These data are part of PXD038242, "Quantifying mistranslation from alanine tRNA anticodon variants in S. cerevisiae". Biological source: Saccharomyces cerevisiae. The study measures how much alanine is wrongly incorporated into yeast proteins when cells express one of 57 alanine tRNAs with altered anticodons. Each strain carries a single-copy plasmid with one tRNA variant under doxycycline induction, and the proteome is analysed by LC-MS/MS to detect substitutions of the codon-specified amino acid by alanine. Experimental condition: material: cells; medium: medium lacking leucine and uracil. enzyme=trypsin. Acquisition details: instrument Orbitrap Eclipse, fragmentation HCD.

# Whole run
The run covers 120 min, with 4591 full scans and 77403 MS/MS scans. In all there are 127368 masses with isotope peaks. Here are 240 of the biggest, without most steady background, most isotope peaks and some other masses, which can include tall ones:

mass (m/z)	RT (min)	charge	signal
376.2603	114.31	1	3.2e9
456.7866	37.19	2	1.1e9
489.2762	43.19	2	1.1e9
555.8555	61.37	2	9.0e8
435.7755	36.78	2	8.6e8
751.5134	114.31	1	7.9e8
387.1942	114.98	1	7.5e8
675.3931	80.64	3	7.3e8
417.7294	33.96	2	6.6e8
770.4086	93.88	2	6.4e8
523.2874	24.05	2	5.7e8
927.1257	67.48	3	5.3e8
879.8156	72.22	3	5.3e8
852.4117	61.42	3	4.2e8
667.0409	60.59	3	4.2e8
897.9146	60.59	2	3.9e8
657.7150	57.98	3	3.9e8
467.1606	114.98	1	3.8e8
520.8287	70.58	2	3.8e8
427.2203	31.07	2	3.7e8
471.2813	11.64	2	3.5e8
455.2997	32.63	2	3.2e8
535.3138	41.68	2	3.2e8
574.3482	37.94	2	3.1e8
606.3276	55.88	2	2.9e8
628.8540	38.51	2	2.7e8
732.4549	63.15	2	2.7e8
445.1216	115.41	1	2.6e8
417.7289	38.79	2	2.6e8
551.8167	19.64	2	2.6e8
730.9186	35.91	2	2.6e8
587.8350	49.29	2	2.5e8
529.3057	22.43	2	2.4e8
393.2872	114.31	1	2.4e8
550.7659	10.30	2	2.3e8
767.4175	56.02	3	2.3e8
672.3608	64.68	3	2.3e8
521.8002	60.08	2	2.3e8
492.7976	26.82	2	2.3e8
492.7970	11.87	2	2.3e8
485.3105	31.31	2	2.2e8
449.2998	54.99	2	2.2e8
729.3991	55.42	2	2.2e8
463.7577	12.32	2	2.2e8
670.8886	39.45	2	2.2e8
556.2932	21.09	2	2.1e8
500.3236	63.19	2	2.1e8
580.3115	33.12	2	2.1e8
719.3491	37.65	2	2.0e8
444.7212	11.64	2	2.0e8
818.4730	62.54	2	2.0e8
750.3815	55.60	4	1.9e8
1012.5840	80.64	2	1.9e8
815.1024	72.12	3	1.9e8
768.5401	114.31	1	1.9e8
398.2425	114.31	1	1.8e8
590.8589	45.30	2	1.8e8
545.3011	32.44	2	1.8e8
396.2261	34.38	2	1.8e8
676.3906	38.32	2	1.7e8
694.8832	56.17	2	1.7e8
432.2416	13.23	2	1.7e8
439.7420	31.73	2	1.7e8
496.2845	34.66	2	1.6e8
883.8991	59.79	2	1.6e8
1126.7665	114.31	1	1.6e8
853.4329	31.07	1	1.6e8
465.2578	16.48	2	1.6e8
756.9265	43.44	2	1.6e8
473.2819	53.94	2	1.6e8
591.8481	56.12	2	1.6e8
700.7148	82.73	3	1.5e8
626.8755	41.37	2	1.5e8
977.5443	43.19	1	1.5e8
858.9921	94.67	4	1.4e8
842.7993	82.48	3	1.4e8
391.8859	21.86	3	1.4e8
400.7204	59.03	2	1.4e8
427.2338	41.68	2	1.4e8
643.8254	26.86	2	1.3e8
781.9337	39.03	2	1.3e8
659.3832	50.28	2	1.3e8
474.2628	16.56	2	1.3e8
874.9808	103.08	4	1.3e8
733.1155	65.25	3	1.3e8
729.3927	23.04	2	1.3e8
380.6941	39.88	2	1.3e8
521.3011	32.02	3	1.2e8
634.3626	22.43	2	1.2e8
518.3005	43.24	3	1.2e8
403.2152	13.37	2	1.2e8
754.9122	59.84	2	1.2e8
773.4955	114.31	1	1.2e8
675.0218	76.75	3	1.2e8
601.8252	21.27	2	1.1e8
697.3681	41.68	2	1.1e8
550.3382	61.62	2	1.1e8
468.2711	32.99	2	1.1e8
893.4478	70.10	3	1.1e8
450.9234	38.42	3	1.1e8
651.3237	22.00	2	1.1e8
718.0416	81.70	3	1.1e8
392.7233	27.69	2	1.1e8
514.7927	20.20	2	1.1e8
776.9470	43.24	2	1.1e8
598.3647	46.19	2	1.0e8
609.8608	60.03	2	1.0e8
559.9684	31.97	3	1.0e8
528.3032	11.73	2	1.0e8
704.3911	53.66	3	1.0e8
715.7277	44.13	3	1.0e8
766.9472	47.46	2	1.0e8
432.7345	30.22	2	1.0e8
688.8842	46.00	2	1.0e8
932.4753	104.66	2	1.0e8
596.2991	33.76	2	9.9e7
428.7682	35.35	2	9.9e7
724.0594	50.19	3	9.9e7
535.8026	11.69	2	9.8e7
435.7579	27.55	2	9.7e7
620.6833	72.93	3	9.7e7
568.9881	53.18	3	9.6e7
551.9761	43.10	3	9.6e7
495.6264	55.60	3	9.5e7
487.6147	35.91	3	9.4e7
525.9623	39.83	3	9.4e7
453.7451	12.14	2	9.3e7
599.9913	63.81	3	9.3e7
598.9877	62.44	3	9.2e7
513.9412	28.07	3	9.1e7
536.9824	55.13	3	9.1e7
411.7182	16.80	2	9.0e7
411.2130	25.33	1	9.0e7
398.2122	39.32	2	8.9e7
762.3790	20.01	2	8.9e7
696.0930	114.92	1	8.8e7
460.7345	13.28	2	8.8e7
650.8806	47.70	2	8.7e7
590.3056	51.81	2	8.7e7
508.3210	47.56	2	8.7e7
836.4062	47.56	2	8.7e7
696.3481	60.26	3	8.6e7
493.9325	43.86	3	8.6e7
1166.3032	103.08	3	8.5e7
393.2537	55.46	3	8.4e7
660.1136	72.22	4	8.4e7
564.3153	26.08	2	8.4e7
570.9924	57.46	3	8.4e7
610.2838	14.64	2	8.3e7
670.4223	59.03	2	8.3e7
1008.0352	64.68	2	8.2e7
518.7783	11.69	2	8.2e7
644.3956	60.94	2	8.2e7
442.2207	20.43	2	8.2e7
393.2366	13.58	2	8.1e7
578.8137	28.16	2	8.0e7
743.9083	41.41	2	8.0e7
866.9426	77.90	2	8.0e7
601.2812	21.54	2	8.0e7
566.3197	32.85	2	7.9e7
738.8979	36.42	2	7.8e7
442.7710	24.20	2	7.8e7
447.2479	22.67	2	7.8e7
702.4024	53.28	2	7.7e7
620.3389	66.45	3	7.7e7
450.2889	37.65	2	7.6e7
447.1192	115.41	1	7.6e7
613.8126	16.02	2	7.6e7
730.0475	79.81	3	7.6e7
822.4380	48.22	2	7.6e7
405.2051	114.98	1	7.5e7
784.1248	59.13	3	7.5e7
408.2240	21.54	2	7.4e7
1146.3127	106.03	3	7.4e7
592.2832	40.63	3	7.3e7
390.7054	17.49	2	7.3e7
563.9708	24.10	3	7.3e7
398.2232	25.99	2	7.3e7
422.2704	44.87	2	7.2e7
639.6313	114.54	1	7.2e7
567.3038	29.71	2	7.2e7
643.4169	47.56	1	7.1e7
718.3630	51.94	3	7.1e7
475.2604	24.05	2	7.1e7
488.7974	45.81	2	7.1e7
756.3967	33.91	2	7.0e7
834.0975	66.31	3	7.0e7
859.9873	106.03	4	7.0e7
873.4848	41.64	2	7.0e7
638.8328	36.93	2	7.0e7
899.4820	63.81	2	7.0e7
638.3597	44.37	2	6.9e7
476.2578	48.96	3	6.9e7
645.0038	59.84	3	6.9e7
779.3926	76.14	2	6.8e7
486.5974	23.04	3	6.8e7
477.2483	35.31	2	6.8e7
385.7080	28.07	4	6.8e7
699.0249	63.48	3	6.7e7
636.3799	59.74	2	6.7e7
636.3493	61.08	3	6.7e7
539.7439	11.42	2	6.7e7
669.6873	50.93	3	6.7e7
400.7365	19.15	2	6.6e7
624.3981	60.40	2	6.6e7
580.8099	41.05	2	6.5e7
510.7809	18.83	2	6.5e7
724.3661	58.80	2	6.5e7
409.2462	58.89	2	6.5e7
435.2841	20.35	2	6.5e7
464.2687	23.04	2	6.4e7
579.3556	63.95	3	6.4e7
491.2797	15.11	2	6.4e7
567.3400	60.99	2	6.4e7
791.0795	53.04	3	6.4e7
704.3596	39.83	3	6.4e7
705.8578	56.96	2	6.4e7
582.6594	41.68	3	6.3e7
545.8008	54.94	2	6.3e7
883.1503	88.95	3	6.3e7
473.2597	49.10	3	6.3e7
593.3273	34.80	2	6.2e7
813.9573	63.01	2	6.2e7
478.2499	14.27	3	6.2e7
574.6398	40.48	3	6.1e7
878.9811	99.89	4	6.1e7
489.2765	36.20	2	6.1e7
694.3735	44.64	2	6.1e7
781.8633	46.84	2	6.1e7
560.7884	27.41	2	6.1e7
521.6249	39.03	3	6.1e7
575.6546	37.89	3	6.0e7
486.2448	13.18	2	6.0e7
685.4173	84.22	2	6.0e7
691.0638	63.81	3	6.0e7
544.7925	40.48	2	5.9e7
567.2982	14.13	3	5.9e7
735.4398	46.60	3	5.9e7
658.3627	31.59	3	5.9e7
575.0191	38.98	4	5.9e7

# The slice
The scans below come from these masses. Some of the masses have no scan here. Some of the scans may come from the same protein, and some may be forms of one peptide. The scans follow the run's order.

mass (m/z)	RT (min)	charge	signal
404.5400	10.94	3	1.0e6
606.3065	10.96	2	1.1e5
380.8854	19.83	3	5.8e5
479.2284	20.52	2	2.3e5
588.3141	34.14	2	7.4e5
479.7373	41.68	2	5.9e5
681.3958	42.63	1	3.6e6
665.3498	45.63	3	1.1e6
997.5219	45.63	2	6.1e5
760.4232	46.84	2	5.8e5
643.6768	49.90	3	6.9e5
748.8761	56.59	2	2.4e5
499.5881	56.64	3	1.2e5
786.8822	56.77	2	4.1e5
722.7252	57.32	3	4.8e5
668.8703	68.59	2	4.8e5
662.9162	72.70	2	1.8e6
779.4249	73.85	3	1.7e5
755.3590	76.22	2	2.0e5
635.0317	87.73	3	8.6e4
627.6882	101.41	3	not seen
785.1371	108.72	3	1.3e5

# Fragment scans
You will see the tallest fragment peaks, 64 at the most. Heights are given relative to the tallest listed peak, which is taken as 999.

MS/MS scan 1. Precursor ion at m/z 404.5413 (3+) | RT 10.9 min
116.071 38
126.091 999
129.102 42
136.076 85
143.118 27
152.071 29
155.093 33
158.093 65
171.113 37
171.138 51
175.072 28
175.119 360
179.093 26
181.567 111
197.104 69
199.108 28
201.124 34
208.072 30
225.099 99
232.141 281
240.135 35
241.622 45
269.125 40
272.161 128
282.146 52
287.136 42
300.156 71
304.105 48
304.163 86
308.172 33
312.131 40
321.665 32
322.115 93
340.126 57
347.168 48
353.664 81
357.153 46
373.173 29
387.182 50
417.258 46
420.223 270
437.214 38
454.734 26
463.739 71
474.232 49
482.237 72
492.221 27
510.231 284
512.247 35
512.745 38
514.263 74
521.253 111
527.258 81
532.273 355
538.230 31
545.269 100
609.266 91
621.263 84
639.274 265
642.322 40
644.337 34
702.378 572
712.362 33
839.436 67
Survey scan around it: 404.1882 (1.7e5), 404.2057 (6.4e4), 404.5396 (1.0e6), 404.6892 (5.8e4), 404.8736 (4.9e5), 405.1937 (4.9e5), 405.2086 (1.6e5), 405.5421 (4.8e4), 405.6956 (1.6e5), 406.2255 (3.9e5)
Ranking:
1. K[+42.0106]DSHK[+42.0106]EVER, probability 90%
Source protein: Centromere-binding protein 1 (CBF1, P17106)
Fragment matches: 126.09 (Imm-K(ac)-NH3) | 702.38 (y5) | 175.12 (y1) | 532.27 (y4) | 510.23 (b4) | 420.22 (y6^2+) | 521.25 (y8^2+) | 322.12 (internal DSH-H2O) | 304.16 (y2) | 514.26 (y4-H2O) | 482.24 (a4) | 463.74 (y7^2+) | 839.44 (y6) | 158.09 (y1-NH3) | 340.13 (internal DSH) | 287.14 (y2-NH3) | 512.75 (y8-NH3^2+) | 437.21 (internal HK[+42.0106]E) | 512.25 (y8-H2O^2+) | 373.17 (b3) | 143.12 (a1) | 492.22 (b4-H2O)

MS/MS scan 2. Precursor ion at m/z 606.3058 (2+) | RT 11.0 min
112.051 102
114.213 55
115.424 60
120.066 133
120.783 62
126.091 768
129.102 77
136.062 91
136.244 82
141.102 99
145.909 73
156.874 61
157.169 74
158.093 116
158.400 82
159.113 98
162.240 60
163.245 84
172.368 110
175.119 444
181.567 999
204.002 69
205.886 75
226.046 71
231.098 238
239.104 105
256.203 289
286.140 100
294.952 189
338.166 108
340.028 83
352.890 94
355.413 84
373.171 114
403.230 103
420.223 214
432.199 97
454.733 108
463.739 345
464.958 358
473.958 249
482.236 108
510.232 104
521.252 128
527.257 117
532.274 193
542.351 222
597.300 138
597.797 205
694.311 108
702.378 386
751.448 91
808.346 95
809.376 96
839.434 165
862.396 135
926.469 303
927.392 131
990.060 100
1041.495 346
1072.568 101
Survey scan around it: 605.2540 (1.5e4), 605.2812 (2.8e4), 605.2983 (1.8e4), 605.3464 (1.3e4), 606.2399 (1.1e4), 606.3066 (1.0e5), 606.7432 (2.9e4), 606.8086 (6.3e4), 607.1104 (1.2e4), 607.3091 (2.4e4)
The same neutral mass as scan 1, at another charge and at about the same time. Shared peaks include scan 1's b4, y1, y4, y5, y6, y6^2+, y7^2+ and y8^2+.
Ranking:
1. K[+42.0106]DSHK[+42.0106]EVER, probability 90%
Source protein: Centromere-binding protein 1 (CBF1, P17106)
Fragment matches: 126.09 (Imm-K(ac)-NH3) | 175.12 (y1) | 702.38 (y5) | 1041.50 (y8) | 463.74 (y7^2+) | 926.47 (y7) | 420.22 (y6^2+) | 597.80 (p-NH3^2+) | 532.27 (y4) | 839.43 (y6) | 597.30 (p-H2O^2+) | 521.25 (y8^2+) | 158.09 (y1-NH3) | 373.17 (b3) | 482.24 (a4) | 510.23 (b4) | 403.23 (y3) | 286.14 (b2) | 809.38 (b6)

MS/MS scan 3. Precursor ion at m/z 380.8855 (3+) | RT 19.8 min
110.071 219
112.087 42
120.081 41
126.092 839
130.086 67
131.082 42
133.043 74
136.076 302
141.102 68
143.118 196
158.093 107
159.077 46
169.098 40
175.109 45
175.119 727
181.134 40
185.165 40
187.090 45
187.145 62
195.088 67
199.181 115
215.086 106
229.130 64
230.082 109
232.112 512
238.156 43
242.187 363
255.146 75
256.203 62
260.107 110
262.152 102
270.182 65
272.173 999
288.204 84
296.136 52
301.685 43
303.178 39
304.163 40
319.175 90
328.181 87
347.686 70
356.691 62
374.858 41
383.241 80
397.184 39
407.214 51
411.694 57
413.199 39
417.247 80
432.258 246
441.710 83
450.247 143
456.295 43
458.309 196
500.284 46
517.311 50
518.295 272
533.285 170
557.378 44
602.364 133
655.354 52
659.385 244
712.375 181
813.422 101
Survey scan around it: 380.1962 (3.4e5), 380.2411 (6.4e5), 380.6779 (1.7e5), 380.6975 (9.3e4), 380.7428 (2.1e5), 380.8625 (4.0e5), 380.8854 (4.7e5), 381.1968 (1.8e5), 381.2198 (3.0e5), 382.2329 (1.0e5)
Ranking:
1. ILTTGHTIER, probability 99%
Source protein: Actin-related protein 4 (ARP4, P80428)
Fragment matches: 175.12 (y1) | 518.30 (y4) | 110.07 (Imm-H) | 712.38 (y6) | 199.18 (a2) | 158.09 (y1-NH3) | 813.42 (y7) | 319.18 (y5-H2O^2+) | 328.18 (y5^2+) | 417.25 (y3) | 347.69 (y6-H2O^2+) | 356.69 (y6^2+) | 296.14 (internal TGH) | 655.35 (y5) | 407.21 (y7^2+) | 500.28 (y4-H2O) | 112.09 (Imm-R-NH3) | 304.16 (y2) | 397.18 (internal TTGH) | 303.18 (b6-H2O^2+)

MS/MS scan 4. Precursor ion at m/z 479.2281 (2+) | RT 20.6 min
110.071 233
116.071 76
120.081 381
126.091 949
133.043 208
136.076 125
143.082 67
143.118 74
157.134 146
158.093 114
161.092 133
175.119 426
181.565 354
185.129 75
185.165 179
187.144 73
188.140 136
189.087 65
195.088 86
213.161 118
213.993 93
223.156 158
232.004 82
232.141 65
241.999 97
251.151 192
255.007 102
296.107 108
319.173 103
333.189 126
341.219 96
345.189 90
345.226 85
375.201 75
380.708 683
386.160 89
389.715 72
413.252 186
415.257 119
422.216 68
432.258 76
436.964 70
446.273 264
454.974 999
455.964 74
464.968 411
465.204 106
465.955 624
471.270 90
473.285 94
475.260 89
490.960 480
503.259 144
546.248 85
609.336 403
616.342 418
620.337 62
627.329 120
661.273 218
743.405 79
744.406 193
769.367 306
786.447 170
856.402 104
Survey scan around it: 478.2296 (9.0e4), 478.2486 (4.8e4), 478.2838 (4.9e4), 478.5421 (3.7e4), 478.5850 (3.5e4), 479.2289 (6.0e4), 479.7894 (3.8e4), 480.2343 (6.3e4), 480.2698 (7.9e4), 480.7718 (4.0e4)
Ranking:
1. TSC[+57.0215]YLTGR, probability 99%
Source protein: General transcription and DNA repair factor IIH subunit TFB4 (TFB4, Q12004)
Fragment matches: 175.12 (y1) | 609.34 (y5) | 769.37 (y6) | 446.27 (y4) | 133.04 (Imm-C(cam)) | 161.09 (a2) | 333.19 (y3) | 136.08 (Imm-Y) | 158.09 (y1-NH3) | 856.40 (y7) | 189.09 (b2) | 232.14 (y2)

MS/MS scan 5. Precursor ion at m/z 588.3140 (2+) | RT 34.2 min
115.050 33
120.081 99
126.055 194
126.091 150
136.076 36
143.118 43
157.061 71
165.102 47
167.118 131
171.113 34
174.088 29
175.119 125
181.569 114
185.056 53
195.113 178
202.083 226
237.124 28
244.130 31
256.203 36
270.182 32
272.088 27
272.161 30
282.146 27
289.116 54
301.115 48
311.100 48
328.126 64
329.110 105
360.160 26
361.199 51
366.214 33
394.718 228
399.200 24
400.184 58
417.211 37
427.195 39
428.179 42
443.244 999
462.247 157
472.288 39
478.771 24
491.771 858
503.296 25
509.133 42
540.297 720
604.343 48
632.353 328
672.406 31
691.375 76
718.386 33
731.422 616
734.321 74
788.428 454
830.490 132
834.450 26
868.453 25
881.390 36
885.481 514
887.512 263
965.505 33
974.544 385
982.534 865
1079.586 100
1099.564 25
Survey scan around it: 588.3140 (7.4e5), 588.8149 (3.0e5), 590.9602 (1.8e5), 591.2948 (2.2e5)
Ranking:
1. SNSGVVK[+42.0106]TWR, probability 99%
Source protein: Actin-related protein 4 (ARP4, P80428)
Fragment matches: 731.42 (y5) | 974.54 (y8) | 632.35 (y4) | 887.51 (y7) | 202.08 (b2) | 462.25 (y3) | 126.09 (Imm-K(ac)-NH3) | 830.49 (y6) | 175.12 (y1) | 329.11 (b4-NH3) | 328.13 (b4-H2O) | 289.12 (b3) | 185.06 (b2-NH3) | 361.20 (y2) | 143.12 (Imm-K(ac)) | 428.18 (b5-NH3) | 427.20 (b5-H2O) | 366.21 (y5^2+) | 244.13 (internal SGV) | 174.09 (a2) | 272.09 (b3-NH3) | 478.77 (y8-H2O^2+)

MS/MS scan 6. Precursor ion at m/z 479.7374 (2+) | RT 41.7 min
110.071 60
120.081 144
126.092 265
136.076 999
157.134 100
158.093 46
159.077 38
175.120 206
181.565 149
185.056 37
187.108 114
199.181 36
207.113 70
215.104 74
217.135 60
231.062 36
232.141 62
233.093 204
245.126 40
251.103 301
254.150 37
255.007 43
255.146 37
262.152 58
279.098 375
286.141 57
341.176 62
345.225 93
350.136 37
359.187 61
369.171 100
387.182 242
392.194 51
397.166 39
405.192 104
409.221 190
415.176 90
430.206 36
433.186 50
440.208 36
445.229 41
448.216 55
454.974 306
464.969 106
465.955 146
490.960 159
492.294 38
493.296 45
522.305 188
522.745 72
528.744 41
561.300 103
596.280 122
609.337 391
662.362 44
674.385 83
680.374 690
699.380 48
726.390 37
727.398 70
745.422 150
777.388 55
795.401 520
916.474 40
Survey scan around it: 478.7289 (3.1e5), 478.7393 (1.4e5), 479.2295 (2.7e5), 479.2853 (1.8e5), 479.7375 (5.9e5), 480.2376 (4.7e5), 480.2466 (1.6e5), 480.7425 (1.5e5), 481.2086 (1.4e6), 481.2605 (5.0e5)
Ranking:
1. YDASIFSR, probability 99%
Source protein: Origin recognition complex subunit 5 (ORC5, P50874)
Fragment matches: 136.08 (Imm-Y) | 680.37 (y6) | 795.40 (y7) | 609.34 (y5) | 279.10 (b2) | 251.10 (a2) | 175.12 (y1) | 409.22 (y3) | 522.31 (y4) | 120.08 (Imm-F) | 262.15 (y2) | 777.39 (y7-H2O) | 392.19 (y3-NH3) | 158.09 (y1-NH3) | 662.36 (y6-H2O) | 245.13 (y2-NH3) | 159.08 (internal AS) | 350.14 (b3)

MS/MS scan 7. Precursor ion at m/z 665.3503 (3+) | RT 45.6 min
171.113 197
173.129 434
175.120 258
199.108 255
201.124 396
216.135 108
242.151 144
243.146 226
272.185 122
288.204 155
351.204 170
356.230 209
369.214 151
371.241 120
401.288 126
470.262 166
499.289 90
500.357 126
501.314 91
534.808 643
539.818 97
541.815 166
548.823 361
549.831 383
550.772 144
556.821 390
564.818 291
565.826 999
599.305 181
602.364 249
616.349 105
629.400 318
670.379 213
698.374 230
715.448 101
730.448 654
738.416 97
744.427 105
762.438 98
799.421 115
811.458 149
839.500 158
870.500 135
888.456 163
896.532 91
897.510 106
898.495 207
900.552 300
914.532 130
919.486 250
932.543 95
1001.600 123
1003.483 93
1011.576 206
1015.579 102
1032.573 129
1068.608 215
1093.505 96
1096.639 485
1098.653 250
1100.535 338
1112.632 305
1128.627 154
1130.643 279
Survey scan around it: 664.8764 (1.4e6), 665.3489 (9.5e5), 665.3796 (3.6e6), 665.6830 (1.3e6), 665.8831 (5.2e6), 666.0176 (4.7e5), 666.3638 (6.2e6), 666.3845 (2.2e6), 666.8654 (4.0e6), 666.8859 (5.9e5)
Ranking:
1. AK[+42.0106]PITGGLNPDNSNDIK[+42.0106]R, probability 40%
Source protein: Glycylpeptide N-tetradecanoyltransferase (NMT1, P14743), if the peptide is right
Fragment matches: 1100.54 (y9) | 175.12 (y1) | 888.46 (y7) | 242.15 (b2) | 550.77 (y9^2+) | 1003.48 (y8)

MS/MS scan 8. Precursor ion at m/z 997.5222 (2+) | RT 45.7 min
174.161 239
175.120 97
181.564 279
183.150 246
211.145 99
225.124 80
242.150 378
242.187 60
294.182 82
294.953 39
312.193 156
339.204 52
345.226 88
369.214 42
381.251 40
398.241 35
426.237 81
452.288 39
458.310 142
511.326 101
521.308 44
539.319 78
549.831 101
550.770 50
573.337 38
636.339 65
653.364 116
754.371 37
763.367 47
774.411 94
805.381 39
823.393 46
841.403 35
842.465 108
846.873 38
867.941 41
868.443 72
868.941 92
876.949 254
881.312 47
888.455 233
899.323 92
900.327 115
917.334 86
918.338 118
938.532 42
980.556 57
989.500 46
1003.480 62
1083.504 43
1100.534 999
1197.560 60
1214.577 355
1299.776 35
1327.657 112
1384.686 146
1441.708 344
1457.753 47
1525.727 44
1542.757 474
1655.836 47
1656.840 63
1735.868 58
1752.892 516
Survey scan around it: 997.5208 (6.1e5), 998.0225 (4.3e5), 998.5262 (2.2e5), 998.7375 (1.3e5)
Ranking:
1. AK[+42.0106]PITGGLNPDNSNDIK[+42.0106]R, probability 90%
Source protein: Glycylpeptide N-tetradecanoyltransferase (NMT1, P14743)
Fragment matches: 1100.53 (y9) | 1752.89 (y16) | 1542.76 (y14) | 242.15 (b2) | 1214.58 (y10) | 1441.71 (y13) | 876.95 (y16^2+) | 183.15 (internal PI-CO) | 888.46 (y7) | 312.19 (internal PIT) | 1384.69 (y12) | 458.31 (y3) | 1327.66 (y11) | 211.15 (internal PI) | 175.12 (y1) | 774.41 (y6) | 868.94 (y16-NH3^2+ M+1) | 345.23 (y2) | 294.18 (internal PIT-H2O) | 426.24 (internal PITGG) | 225.12 (b2-NH3) | 539.32 (internal PITGGL) | 868.44 (y16-NH3^2+) | 1656.84 (y15 M+1) | 1003.48 (y8) | 1197.56 (y10-NH3) | 1735.87 (y16-NH3) | 339.20 (b3) | 550.77 (y9^2+) | 763.37 (y14-NH3^2+) | 1655.84 (y15) | 1525.73 (y14-NH3) | 1083.50 (y9-NH3) | 369.21 (internal PITG) | 867.94 (y16-H2O^2+) | 381.25 (internal K[+42.0106]PI) | 452.29 (b4) | 573.34 (y4)

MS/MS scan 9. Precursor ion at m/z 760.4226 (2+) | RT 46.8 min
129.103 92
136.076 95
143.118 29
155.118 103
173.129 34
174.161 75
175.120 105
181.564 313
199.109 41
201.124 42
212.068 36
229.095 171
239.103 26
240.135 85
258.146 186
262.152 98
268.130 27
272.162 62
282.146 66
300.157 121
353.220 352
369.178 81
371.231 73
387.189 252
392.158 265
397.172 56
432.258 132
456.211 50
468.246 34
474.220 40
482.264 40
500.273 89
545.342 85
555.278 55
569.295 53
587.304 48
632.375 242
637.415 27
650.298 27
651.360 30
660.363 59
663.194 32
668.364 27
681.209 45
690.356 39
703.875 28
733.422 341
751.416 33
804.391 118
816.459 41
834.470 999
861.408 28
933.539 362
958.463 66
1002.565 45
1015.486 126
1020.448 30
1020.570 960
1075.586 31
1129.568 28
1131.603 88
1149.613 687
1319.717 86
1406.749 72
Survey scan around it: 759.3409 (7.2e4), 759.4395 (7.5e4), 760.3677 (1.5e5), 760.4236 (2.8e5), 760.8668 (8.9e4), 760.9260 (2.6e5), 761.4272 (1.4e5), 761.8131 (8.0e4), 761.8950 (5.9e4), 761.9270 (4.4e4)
Ranking:
1. ISK[+42.0106]ESVTTSLK[+42.0106]SR, probability 90%
Source protein: General transcription and DNA repair factor IIH subunit TFB4 (TFB4, Q12004)
Fragment matches: 834.47 (y7) | 1020.57 (y9) | 1149.61 (y10) | 933.54 (y8) | 353.22 (b3-H2O) | 733.42 (y6) | 387.19 (internal SK[+42.0106]E) | 632.38 (y5) | 258.15 (internal SK[+42.0106]) | 432.26 (y3) | 300.16 (internal K[+42.0106]E) | 175.12 (y1) | 262.15 (y2) | 500.27 (b4) | 1131.60 (y10-H2O) | 1319.72 (y11) | 545.34 (y4) | 240.14 (internal SK[+42.0106]-H2O) | 369.18 (internal SK[+42.0106]E-H2O) | 371.23 (b3) | 1406.75 (y12) | 282.15 (internal K[+42.0106]E-H2O) | 272.16 (internal K[+42.0106]E-CO) | 660.36 (y11^2+) | 569.30 (b5-H2O) | 587.30 (b5) | 1002.57 (y9-H2O) | 201.12 (b2) | 816.46 (y7-H2O) | 474.22 (internal SK[+42.0106]ES) | 482.26 (b4-H2O) | 173.13 (a2) | 751.42 (p-H2O^2+) | 651.36 (y11-H2O^2+) | 143.12 (Imm-K(ac)) | 703.88 (y12^2+) | 668.36 (b6-H2O)

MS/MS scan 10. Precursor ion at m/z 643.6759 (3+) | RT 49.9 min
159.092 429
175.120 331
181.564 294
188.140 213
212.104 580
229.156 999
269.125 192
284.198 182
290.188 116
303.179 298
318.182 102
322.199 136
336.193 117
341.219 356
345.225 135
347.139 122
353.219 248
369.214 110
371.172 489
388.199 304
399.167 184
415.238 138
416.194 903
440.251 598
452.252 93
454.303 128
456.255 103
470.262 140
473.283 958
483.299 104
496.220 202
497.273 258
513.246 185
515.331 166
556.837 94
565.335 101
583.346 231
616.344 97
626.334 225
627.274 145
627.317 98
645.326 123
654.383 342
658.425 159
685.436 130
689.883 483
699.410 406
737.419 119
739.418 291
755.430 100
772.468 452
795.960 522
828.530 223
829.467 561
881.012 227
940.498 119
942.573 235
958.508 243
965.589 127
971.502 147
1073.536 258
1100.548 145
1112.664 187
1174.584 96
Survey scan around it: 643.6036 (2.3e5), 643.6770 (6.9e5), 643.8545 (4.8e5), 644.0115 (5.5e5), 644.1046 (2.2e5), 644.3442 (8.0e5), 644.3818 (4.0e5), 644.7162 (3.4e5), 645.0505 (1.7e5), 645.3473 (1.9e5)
Ranking:
1. K[+42.0106]PTTLATTDEWK[+42.0106]K[+42.0106]QR, probability 75%
Source protein: Centromere-binding protein 1 (CBF1, P17106), if the peptide is right
Fragment matches: 473.28 (y3) | 829.47 (y5) | 159.09 (Imm-W) | 341.22 (a3) | 654.38 (b6) | 175.12 (y1) | 303.18 (y2) | 1073.54 (y7) | 958.51 (y6) | 583.35 (b5) | 971.50 (b9) | 1100.55 (b10) | 470.26 (b4) | 415.24 (y5^2+) | 322.20 (y4^2+) | 737.42 (b7-H2O) | 940.50 (y6-H2O) | 369.21 (b3) | 456.26 (y3-NH3) | 565.34 (b5-H2O) | 755.43 (b7) | 1174.58 (y8) | 452.25 (b4-H2O)

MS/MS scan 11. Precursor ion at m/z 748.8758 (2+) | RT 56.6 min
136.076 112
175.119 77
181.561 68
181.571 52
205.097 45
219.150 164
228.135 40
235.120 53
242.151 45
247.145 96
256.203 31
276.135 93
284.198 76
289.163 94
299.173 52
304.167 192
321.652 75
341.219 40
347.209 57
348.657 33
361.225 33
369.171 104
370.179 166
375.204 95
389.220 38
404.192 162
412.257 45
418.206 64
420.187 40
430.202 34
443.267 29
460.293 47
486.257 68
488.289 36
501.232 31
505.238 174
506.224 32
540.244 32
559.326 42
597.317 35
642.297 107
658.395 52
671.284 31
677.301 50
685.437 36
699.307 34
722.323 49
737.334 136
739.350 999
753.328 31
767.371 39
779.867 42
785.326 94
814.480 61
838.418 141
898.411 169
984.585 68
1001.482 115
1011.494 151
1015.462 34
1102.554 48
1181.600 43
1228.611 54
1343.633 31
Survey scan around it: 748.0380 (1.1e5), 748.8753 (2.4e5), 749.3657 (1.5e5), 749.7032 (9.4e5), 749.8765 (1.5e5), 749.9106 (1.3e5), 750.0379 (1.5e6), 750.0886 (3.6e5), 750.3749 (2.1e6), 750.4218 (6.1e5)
Ranking:
1. SDLK[+42.0106]IINSDMYR, probability 90%
Source protein: General transcription and DNA repair factor IIH subunit TFB4 (TFB4, Q12004)
Fragment matches: 898.41 (y7) | 1011.49 (y8) | 136.08 (Imm-Y) | 785.33 (y6) | 175.12 (y1) | 486.26 (b4) | 1181.60 (y9) | 671.28 (y5)

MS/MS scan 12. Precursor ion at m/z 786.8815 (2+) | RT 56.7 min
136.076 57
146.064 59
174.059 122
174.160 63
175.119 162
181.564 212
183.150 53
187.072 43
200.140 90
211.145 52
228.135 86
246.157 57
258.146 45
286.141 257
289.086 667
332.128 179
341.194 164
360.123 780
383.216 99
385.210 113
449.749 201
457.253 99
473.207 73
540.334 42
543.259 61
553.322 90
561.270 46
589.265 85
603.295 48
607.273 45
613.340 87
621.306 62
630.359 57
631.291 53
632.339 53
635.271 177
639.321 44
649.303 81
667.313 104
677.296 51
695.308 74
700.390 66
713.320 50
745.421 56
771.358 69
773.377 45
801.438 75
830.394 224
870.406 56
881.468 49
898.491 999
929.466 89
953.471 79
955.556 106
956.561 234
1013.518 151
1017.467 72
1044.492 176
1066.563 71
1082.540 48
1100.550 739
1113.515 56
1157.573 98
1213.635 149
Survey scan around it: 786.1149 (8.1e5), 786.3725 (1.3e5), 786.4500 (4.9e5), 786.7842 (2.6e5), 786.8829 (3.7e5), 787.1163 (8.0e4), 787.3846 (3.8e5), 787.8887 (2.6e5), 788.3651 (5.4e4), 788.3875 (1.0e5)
Ranking:
1. [+42.0106]-MDAISDPTFK[+42.0106]HAR, probability 99%
Source protein: General transcription and DNA repair factor IIH subunit TFB4 (TFB4, Q12004)
Fragment matches: 898.49 (y7) | 360.12 (b3) | 1100.55 (y9) | 289.09 (b2) | 449.75 (y7^2+) | 332.13 (a3) | 175.12 (y1) | 1013.52 (y8) | 1213.64 (y10) | 174.06 (b1) | 383.22 (y3) | 553.32 (y4) | 801.44 (y6) | 473.21 (b4) | 700.39 (y5) | 146.06 (a1) | 246.16 (y2) | 881.47 (y7-NH3) | 1082.54 (y9-H2O) | 187.07 (internal DA)

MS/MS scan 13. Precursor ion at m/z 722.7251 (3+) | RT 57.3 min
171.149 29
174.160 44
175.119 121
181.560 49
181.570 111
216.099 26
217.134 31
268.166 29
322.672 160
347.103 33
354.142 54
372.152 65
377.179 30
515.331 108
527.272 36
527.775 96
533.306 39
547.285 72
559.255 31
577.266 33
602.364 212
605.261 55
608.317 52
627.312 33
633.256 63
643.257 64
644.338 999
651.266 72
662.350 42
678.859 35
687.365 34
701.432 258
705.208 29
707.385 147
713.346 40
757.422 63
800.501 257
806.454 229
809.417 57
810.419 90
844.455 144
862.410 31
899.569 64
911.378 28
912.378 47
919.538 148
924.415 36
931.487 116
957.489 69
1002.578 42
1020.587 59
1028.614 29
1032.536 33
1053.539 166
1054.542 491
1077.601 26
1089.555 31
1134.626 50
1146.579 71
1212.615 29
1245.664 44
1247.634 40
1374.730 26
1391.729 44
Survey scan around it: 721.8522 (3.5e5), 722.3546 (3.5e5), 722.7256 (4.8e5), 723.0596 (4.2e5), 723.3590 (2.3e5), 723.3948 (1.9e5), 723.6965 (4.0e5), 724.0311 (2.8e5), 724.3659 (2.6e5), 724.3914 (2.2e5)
Ranking:
1. ATLAHNVVLTGGTSSIPGLSDR, probability 99%
Source protein: Actin-related protein 4 (ARP4, P80428)
Fragment matches: 644.34 (y6) | 806.45 (b8) | 322.67 (y6^2+) | 919.54 (b9) | 707.39 (b7) | 844.46 (y8) | 175.12 (y1) | 931.49 (y9) | 547.29 (y5) | 1146.58 (y12) | 757.42 (y7) | 1020.59 (b10) | 608.32 (b6) | 1134.63 (b12) | 1391.73 (b15-H2O) | 1002.58 (b10-H2O) | 1247.63 (y13) | 1032.54 (y10) | 627.31 (y6-NH3) | 1089.56 (y11) | 377.18 (y3) | 268.17 (b3-H2O) | 216.10 (internal TGG) | 1077.60 (b11)

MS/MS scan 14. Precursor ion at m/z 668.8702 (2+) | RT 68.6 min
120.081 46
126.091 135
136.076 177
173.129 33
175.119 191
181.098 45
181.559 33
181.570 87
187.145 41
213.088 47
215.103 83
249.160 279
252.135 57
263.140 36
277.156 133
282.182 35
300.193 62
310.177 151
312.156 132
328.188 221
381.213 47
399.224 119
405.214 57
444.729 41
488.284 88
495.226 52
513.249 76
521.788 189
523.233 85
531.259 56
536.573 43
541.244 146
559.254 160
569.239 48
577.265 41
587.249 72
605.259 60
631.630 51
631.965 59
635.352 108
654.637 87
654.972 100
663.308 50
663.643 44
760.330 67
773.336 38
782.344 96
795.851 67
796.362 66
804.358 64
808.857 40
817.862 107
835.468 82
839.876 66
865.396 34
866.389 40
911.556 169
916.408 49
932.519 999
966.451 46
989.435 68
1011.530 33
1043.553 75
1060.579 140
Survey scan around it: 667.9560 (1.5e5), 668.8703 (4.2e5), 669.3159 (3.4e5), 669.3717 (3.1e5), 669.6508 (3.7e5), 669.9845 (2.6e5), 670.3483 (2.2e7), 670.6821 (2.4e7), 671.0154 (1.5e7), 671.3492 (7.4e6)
Ranking:
1. YLQPSLFAIER, probability 99%
Source protein: Origin recognition complex subunit 5 (ORC5, P50874)
Fragment matches: 932.52 (y8) | 249.16 (a2) | 175.12 (y1) | 521.79 (y9-H2O^2+) | 136.08 (Imm-Y) | 1060.58 (y9) | 277.16 (b2) | 635.35 (y5) | 488.28 (y4) | 835.47 (y7) | 1043.55 (y9-NH3) | 405.21 (b3) | 120.08 (Imm-F)

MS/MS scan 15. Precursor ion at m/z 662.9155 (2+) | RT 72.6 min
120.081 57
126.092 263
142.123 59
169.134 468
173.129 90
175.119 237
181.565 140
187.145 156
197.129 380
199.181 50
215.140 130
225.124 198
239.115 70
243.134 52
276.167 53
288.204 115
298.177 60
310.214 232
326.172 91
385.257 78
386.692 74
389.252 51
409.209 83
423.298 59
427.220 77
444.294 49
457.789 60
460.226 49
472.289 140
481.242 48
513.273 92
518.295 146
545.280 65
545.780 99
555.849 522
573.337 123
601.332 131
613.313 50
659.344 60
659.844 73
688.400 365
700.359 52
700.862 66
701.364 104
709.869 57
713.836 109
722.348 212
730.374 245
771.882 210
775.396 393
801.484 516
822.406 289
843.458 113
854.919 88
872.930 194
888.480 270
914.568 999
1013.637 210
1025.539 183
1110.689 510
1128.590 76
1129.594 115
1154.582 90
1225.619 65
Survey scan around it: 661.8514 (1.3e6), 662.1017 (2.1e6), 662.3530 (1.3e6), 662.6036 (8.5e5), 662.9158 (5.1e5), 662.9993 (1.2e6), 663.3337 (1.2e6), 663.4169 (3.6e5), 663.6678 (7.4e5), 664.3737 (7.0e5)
Ranking:
1. LTPVLIK[+42.0106]EITR, probability 99%
Source protein: Glycylpeptide N-tetradecanoyltransferase (NMT1, P14743)
Fragment matches: 914.57 (y7) | 555.85 (y9^2+) | 801.48 (y6) | 1110.69 (y9) | 197.13 (b2-H2O) | 688.40 (y5) | 126.09 (Imm-K(ac)-NH3) | 175.12 (y1) | 310.21 (internal PVL) | 1013.64 (y8) | 225.12 (internal EI-H2O) | 187.15 (a2) | 518.30 (y4) | 215.14 (b2) | 298.18 (internal TPV) | 457.79 (y7^2+) | 423.30 (internal PVLI) | 276.17 (y2) | 243.13 (internal EI) | 389.25 (y3)

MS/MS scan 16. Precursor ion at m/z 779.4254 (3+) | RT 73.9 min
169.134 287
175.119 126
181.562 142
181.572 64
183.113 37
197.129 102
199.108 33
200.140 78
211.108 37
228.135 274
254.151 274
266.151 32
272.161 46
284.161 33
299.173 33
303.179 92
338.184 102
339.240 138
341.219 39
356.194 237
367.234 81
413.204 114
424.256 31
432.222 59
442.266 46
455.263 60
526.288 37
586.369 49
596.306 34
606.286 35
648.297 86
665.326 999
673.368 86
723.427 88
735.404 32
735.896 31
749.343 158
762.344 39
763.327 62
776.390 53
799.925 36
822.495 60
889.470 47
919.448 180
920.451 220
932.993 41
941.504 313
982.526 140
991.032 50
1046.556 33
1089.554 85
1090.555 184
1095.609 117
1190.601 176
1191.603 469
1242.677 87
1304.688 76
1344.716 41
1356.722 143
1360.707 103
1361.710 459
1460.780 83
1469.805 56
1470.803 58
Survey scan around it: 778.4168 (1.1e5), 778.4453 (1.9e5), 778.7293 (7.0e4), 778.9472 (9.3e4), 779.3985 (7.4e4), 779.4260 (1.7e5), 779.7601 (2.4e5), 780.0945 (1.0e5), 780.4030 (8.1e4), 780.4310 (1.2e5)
Ranking:
1. GK[+42.0106]QVPSVEINFLC[+57.0215]VHK[+42.0106]QLR, probability 90%
Source protein: Glycylpeptide N-tetradecanoyltransferase (NMT1, P14743)
Fragment matches: 941.50 (y15^2+) | 228.14 (b2) | 356.19 (b3) | 1356.72 (y10) | 982.53 (y7) | 175.12 (y1) | 1095.61 (y8) | 413.20 (internal PSVE) | 338.18 (b3-H2O) | 723.43 (y5) | 1242.68 (y9) | 200.14 (a2) | 822.50 (y6) | 455.26 (b4) | 1470.80 (y11 M+1) | 1469.81 (y11) | 991.03 (y16^2+) | 586.37 (y4) | 932.99 (y15-NH3^2+) | 526.29 (internal PSVEI) | 211.11 (b2-NH3) | 799.93 (y12^2+) | 1046.56 (y17-NH3^2+) | 284.16 (internal VPS) | 735.40 (y11^2+) | 266.15 (internal VPS-H2O)

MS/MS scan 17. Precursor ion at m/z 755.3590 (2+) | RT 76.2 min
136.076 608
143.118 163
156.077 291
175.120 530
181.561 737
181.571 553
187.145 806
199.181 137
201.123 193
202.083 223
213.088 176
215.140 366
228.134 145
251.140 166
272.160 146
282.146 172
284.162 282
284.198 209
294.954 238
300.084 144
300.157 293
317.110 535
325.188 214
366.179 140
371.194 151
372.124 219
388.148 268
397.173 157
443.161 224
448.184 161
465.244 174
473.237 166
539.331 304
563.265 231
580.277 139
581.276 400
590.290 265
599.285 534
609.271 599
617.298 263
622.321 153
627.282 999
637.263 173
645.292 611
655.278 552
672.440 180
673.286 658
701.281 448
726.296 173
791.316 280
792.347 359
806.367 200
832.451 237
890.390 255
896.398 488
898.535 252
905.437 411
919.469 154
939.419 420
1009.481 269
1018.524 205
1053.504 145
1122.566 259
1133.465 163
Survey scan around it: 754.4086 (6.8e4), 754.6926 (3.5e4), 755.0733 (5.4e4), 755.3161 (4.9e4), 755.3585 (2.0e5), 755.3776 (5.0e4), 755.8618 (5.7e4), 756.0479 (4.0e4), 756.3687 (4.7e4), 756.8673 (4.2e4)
Ranking: unassigned

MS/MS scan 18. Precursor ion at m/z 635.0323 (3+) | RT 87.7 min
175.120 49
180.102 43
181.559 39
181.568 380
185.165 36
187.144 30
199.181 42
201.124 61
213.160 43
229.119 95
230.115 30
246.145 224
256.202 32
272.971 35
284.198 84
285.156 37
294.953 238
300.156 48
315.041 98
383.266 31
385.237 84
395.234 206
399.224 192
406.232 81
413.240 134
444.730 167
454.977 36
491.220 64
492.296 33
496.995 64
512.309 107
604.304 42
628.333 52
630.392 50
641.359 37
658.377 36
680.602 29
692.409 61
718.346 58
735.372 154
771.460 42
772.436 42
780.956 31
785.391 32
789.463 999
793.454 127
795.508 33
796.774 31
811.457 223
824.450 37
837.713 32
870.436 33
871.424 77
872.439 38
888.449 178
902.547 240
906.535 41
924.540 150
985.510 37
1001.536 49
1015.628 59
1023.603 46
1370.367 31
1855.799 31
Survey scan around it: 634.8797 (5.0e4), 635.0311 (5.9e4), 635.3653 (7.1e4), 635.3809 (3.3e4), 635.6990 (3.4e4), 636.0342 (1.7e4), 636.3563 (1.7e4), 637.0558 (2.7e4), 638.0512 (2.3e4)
Ranking:
1. LM[+15.9949]TELNK[+42.0106]ILPSLK[+42.0106]FR, probability 90%
Source protein: Actin-related protein 4 (ARP4, P80428)
Fragment matches: 789.46 (y6) | 902.55 (y7) | 395.23 (y6^2+) | 888.45 (b7) | 444.73 (b7^2+) | 284.20 (internal K[+42.0106]I) | 871.42 (b7-NH3) | 491.22 (b4) | 201.12 (internal SL) | 692.41 (y5) | 1015.63 (y8) | 718.35 (b6) | 1001.54 (b8) | 175.12 (y1) | 772.44 (y6-NH3) | 771.46 (y12^2+) | 604.30 (b5) | 824.45 (b7-CH4SO) | 285.16 (internal NK[+42.0106]) | 870.44 (b7-H2O) | 492.30 (y3) | 256.20 (internal K[+42.0106]I-CO)

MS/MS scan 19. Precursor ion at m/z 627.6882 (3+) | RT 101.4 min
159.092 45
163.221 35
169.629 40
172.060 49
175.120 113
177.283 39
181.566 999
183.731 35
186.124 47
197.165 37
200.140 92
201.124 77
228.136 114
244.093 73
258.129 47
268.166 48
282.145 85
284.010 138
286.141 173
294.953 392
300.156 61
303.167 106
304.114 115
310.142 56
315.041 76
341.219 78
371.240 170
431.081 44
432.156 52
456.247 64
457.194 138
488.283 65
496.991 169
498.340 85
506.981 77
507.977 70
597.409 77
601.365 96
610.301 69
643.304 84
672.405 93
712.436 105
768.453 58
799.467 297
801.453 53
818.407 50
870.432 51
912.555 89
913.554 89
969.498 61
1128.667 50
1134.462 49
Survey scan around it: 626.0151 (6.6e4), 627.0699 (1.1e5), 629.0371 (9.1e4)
Ranking:
1. ENINTAINVLSDLLPVR, probability 99%
Source protein: Centromere-binding protein 1 (CBF1, P17106)
Fragment matches: 799.47 (y7) | 371.24 (y3) | 175.12 (y1) | 712.44 (y6) | 913.55 (y8 M+1) | 912.56 (y8) | 643.30 (b6) | 597.41 (y5) | 244.09 (b2) | 969.50 (b9) | 870.43 (b8) | 186.12 (y3^2+)

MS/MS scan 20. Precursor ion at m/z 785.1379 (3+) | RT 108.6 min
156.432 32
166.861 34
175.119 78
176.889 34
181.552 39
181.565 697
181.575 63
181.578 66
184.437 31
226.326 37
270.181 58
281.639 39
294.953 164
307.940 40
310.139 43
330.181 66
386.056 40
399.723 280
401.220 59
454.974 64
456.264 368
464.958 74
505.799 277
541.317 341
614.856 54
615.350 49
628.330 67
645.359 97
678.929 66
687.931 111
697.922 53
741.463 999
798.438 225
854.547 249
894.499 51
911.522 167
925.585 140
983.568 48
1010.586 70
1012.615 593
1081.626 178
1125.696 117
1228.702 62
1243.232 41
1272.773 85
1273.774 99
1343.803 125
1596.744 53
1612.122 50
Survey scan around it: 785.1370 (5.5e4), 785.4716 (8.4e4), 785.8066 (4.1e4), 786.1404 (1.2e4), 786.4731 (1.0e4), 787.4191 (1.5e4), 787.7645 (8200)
Ranking: no peptide assigned

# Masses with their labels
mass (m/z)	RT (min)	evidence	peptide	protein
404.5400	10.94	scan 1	K[+42.0106]DSHK[+42.0106]EVER	CBF1
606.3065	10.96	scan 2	K[+42.0106]DSHK[+42.0106]EVER	CBF1
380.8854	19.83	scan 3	ILTTGHTIER	ARP4
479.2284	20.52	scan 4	TSC[+57.0215]YLTGR	TFB4
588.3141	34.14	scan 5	SNSGVVK[+42.0106]TWR	ARP4
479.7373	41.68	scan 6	YDASIFSR	ORC5
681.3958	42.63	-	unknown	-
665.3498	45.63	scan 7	AK[+42.0106]PITGGLNPDNSNDIK[+42.0106]R (only a guess)	NMT1, if the peptide is right
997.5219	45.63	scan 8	AK[+42.0106]PITGGLNPDNSNDIK[+42.0106]R	NMT1
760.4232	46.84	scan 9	ISK[+42.0106]ESVTTSLK[+42.0106]SR	TFB4
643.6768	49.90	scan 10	K[+42.0106]PTTLATTDEWK[+42.0106]K[+42.0106]QR (uncertain)	CBF1, if the peptide is right
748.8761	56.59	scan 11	SDLK[+42.0106]IINSDMYR	TFB4
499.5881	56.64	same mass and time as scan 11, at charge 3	SDLK[+42.0106]IINSDMYR	TFB4
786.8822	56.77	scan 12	[+42.0106]-MDAISDPTFK[+42.0106]HAR	TFB4
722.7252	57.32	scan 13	ATLAHNVVLTGGTSSIPGLSDR	ARP4
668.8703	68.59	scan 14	YLQPSLFAIER	ORC5
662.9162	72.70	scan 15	LTPVLIK[+42.0106]EITR	NMT1
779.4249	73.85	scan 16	GK[+42.0106]QVPSVEINFLC[+57.0215]VHK[+42.0106]QLR	NMT1
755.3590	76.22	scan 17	unknown	-
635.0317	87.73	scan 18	LM[+15.9949]TELNK[+42.0106]ILPSLK[+42.0106]FR	ARP4
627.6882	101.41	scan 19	ENINTAINVLSDLLPVR	CBF1
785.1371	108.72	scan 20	unknown	-

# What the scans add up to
- Scans 1, 2 and 19: 2 peptides of Centromere-binding protein 1 (CBF1, P17106). These scans cover residues 224-232 and 236-252 of its 351 residues. Scan 10 may belong here too.
- Scans 3, 5, 13 and 18: 4 peptides of Actin-related protein 4 (ARP4, P80428). These scans cover residues 307-316 and 402-448 of its 489 residues.
- Scans 4, 9, 11 and 12: 4 peptides of General transcription and DNA repair factor IIH subunit TFB4 (TFB4, Q12004). These scans cover residues 1-13, 105-116, 163-175 and 274-281 of its 338 residues.
- Scans 6 and 14: 2 peptides of Origin recognition complex subunit 5 (ORC5, P50874). These scans cover residues 345-352 and 375-385 of its 479 residues.
- Scans 8, 15 and 16: 3 peptides of Glycylpeptide N-tetradecanoyltransferase (NMT1, P14743). These scans cover residues 160-178, 182-192 and 429-446 of its 455 residues. Scan 7 may belong here too.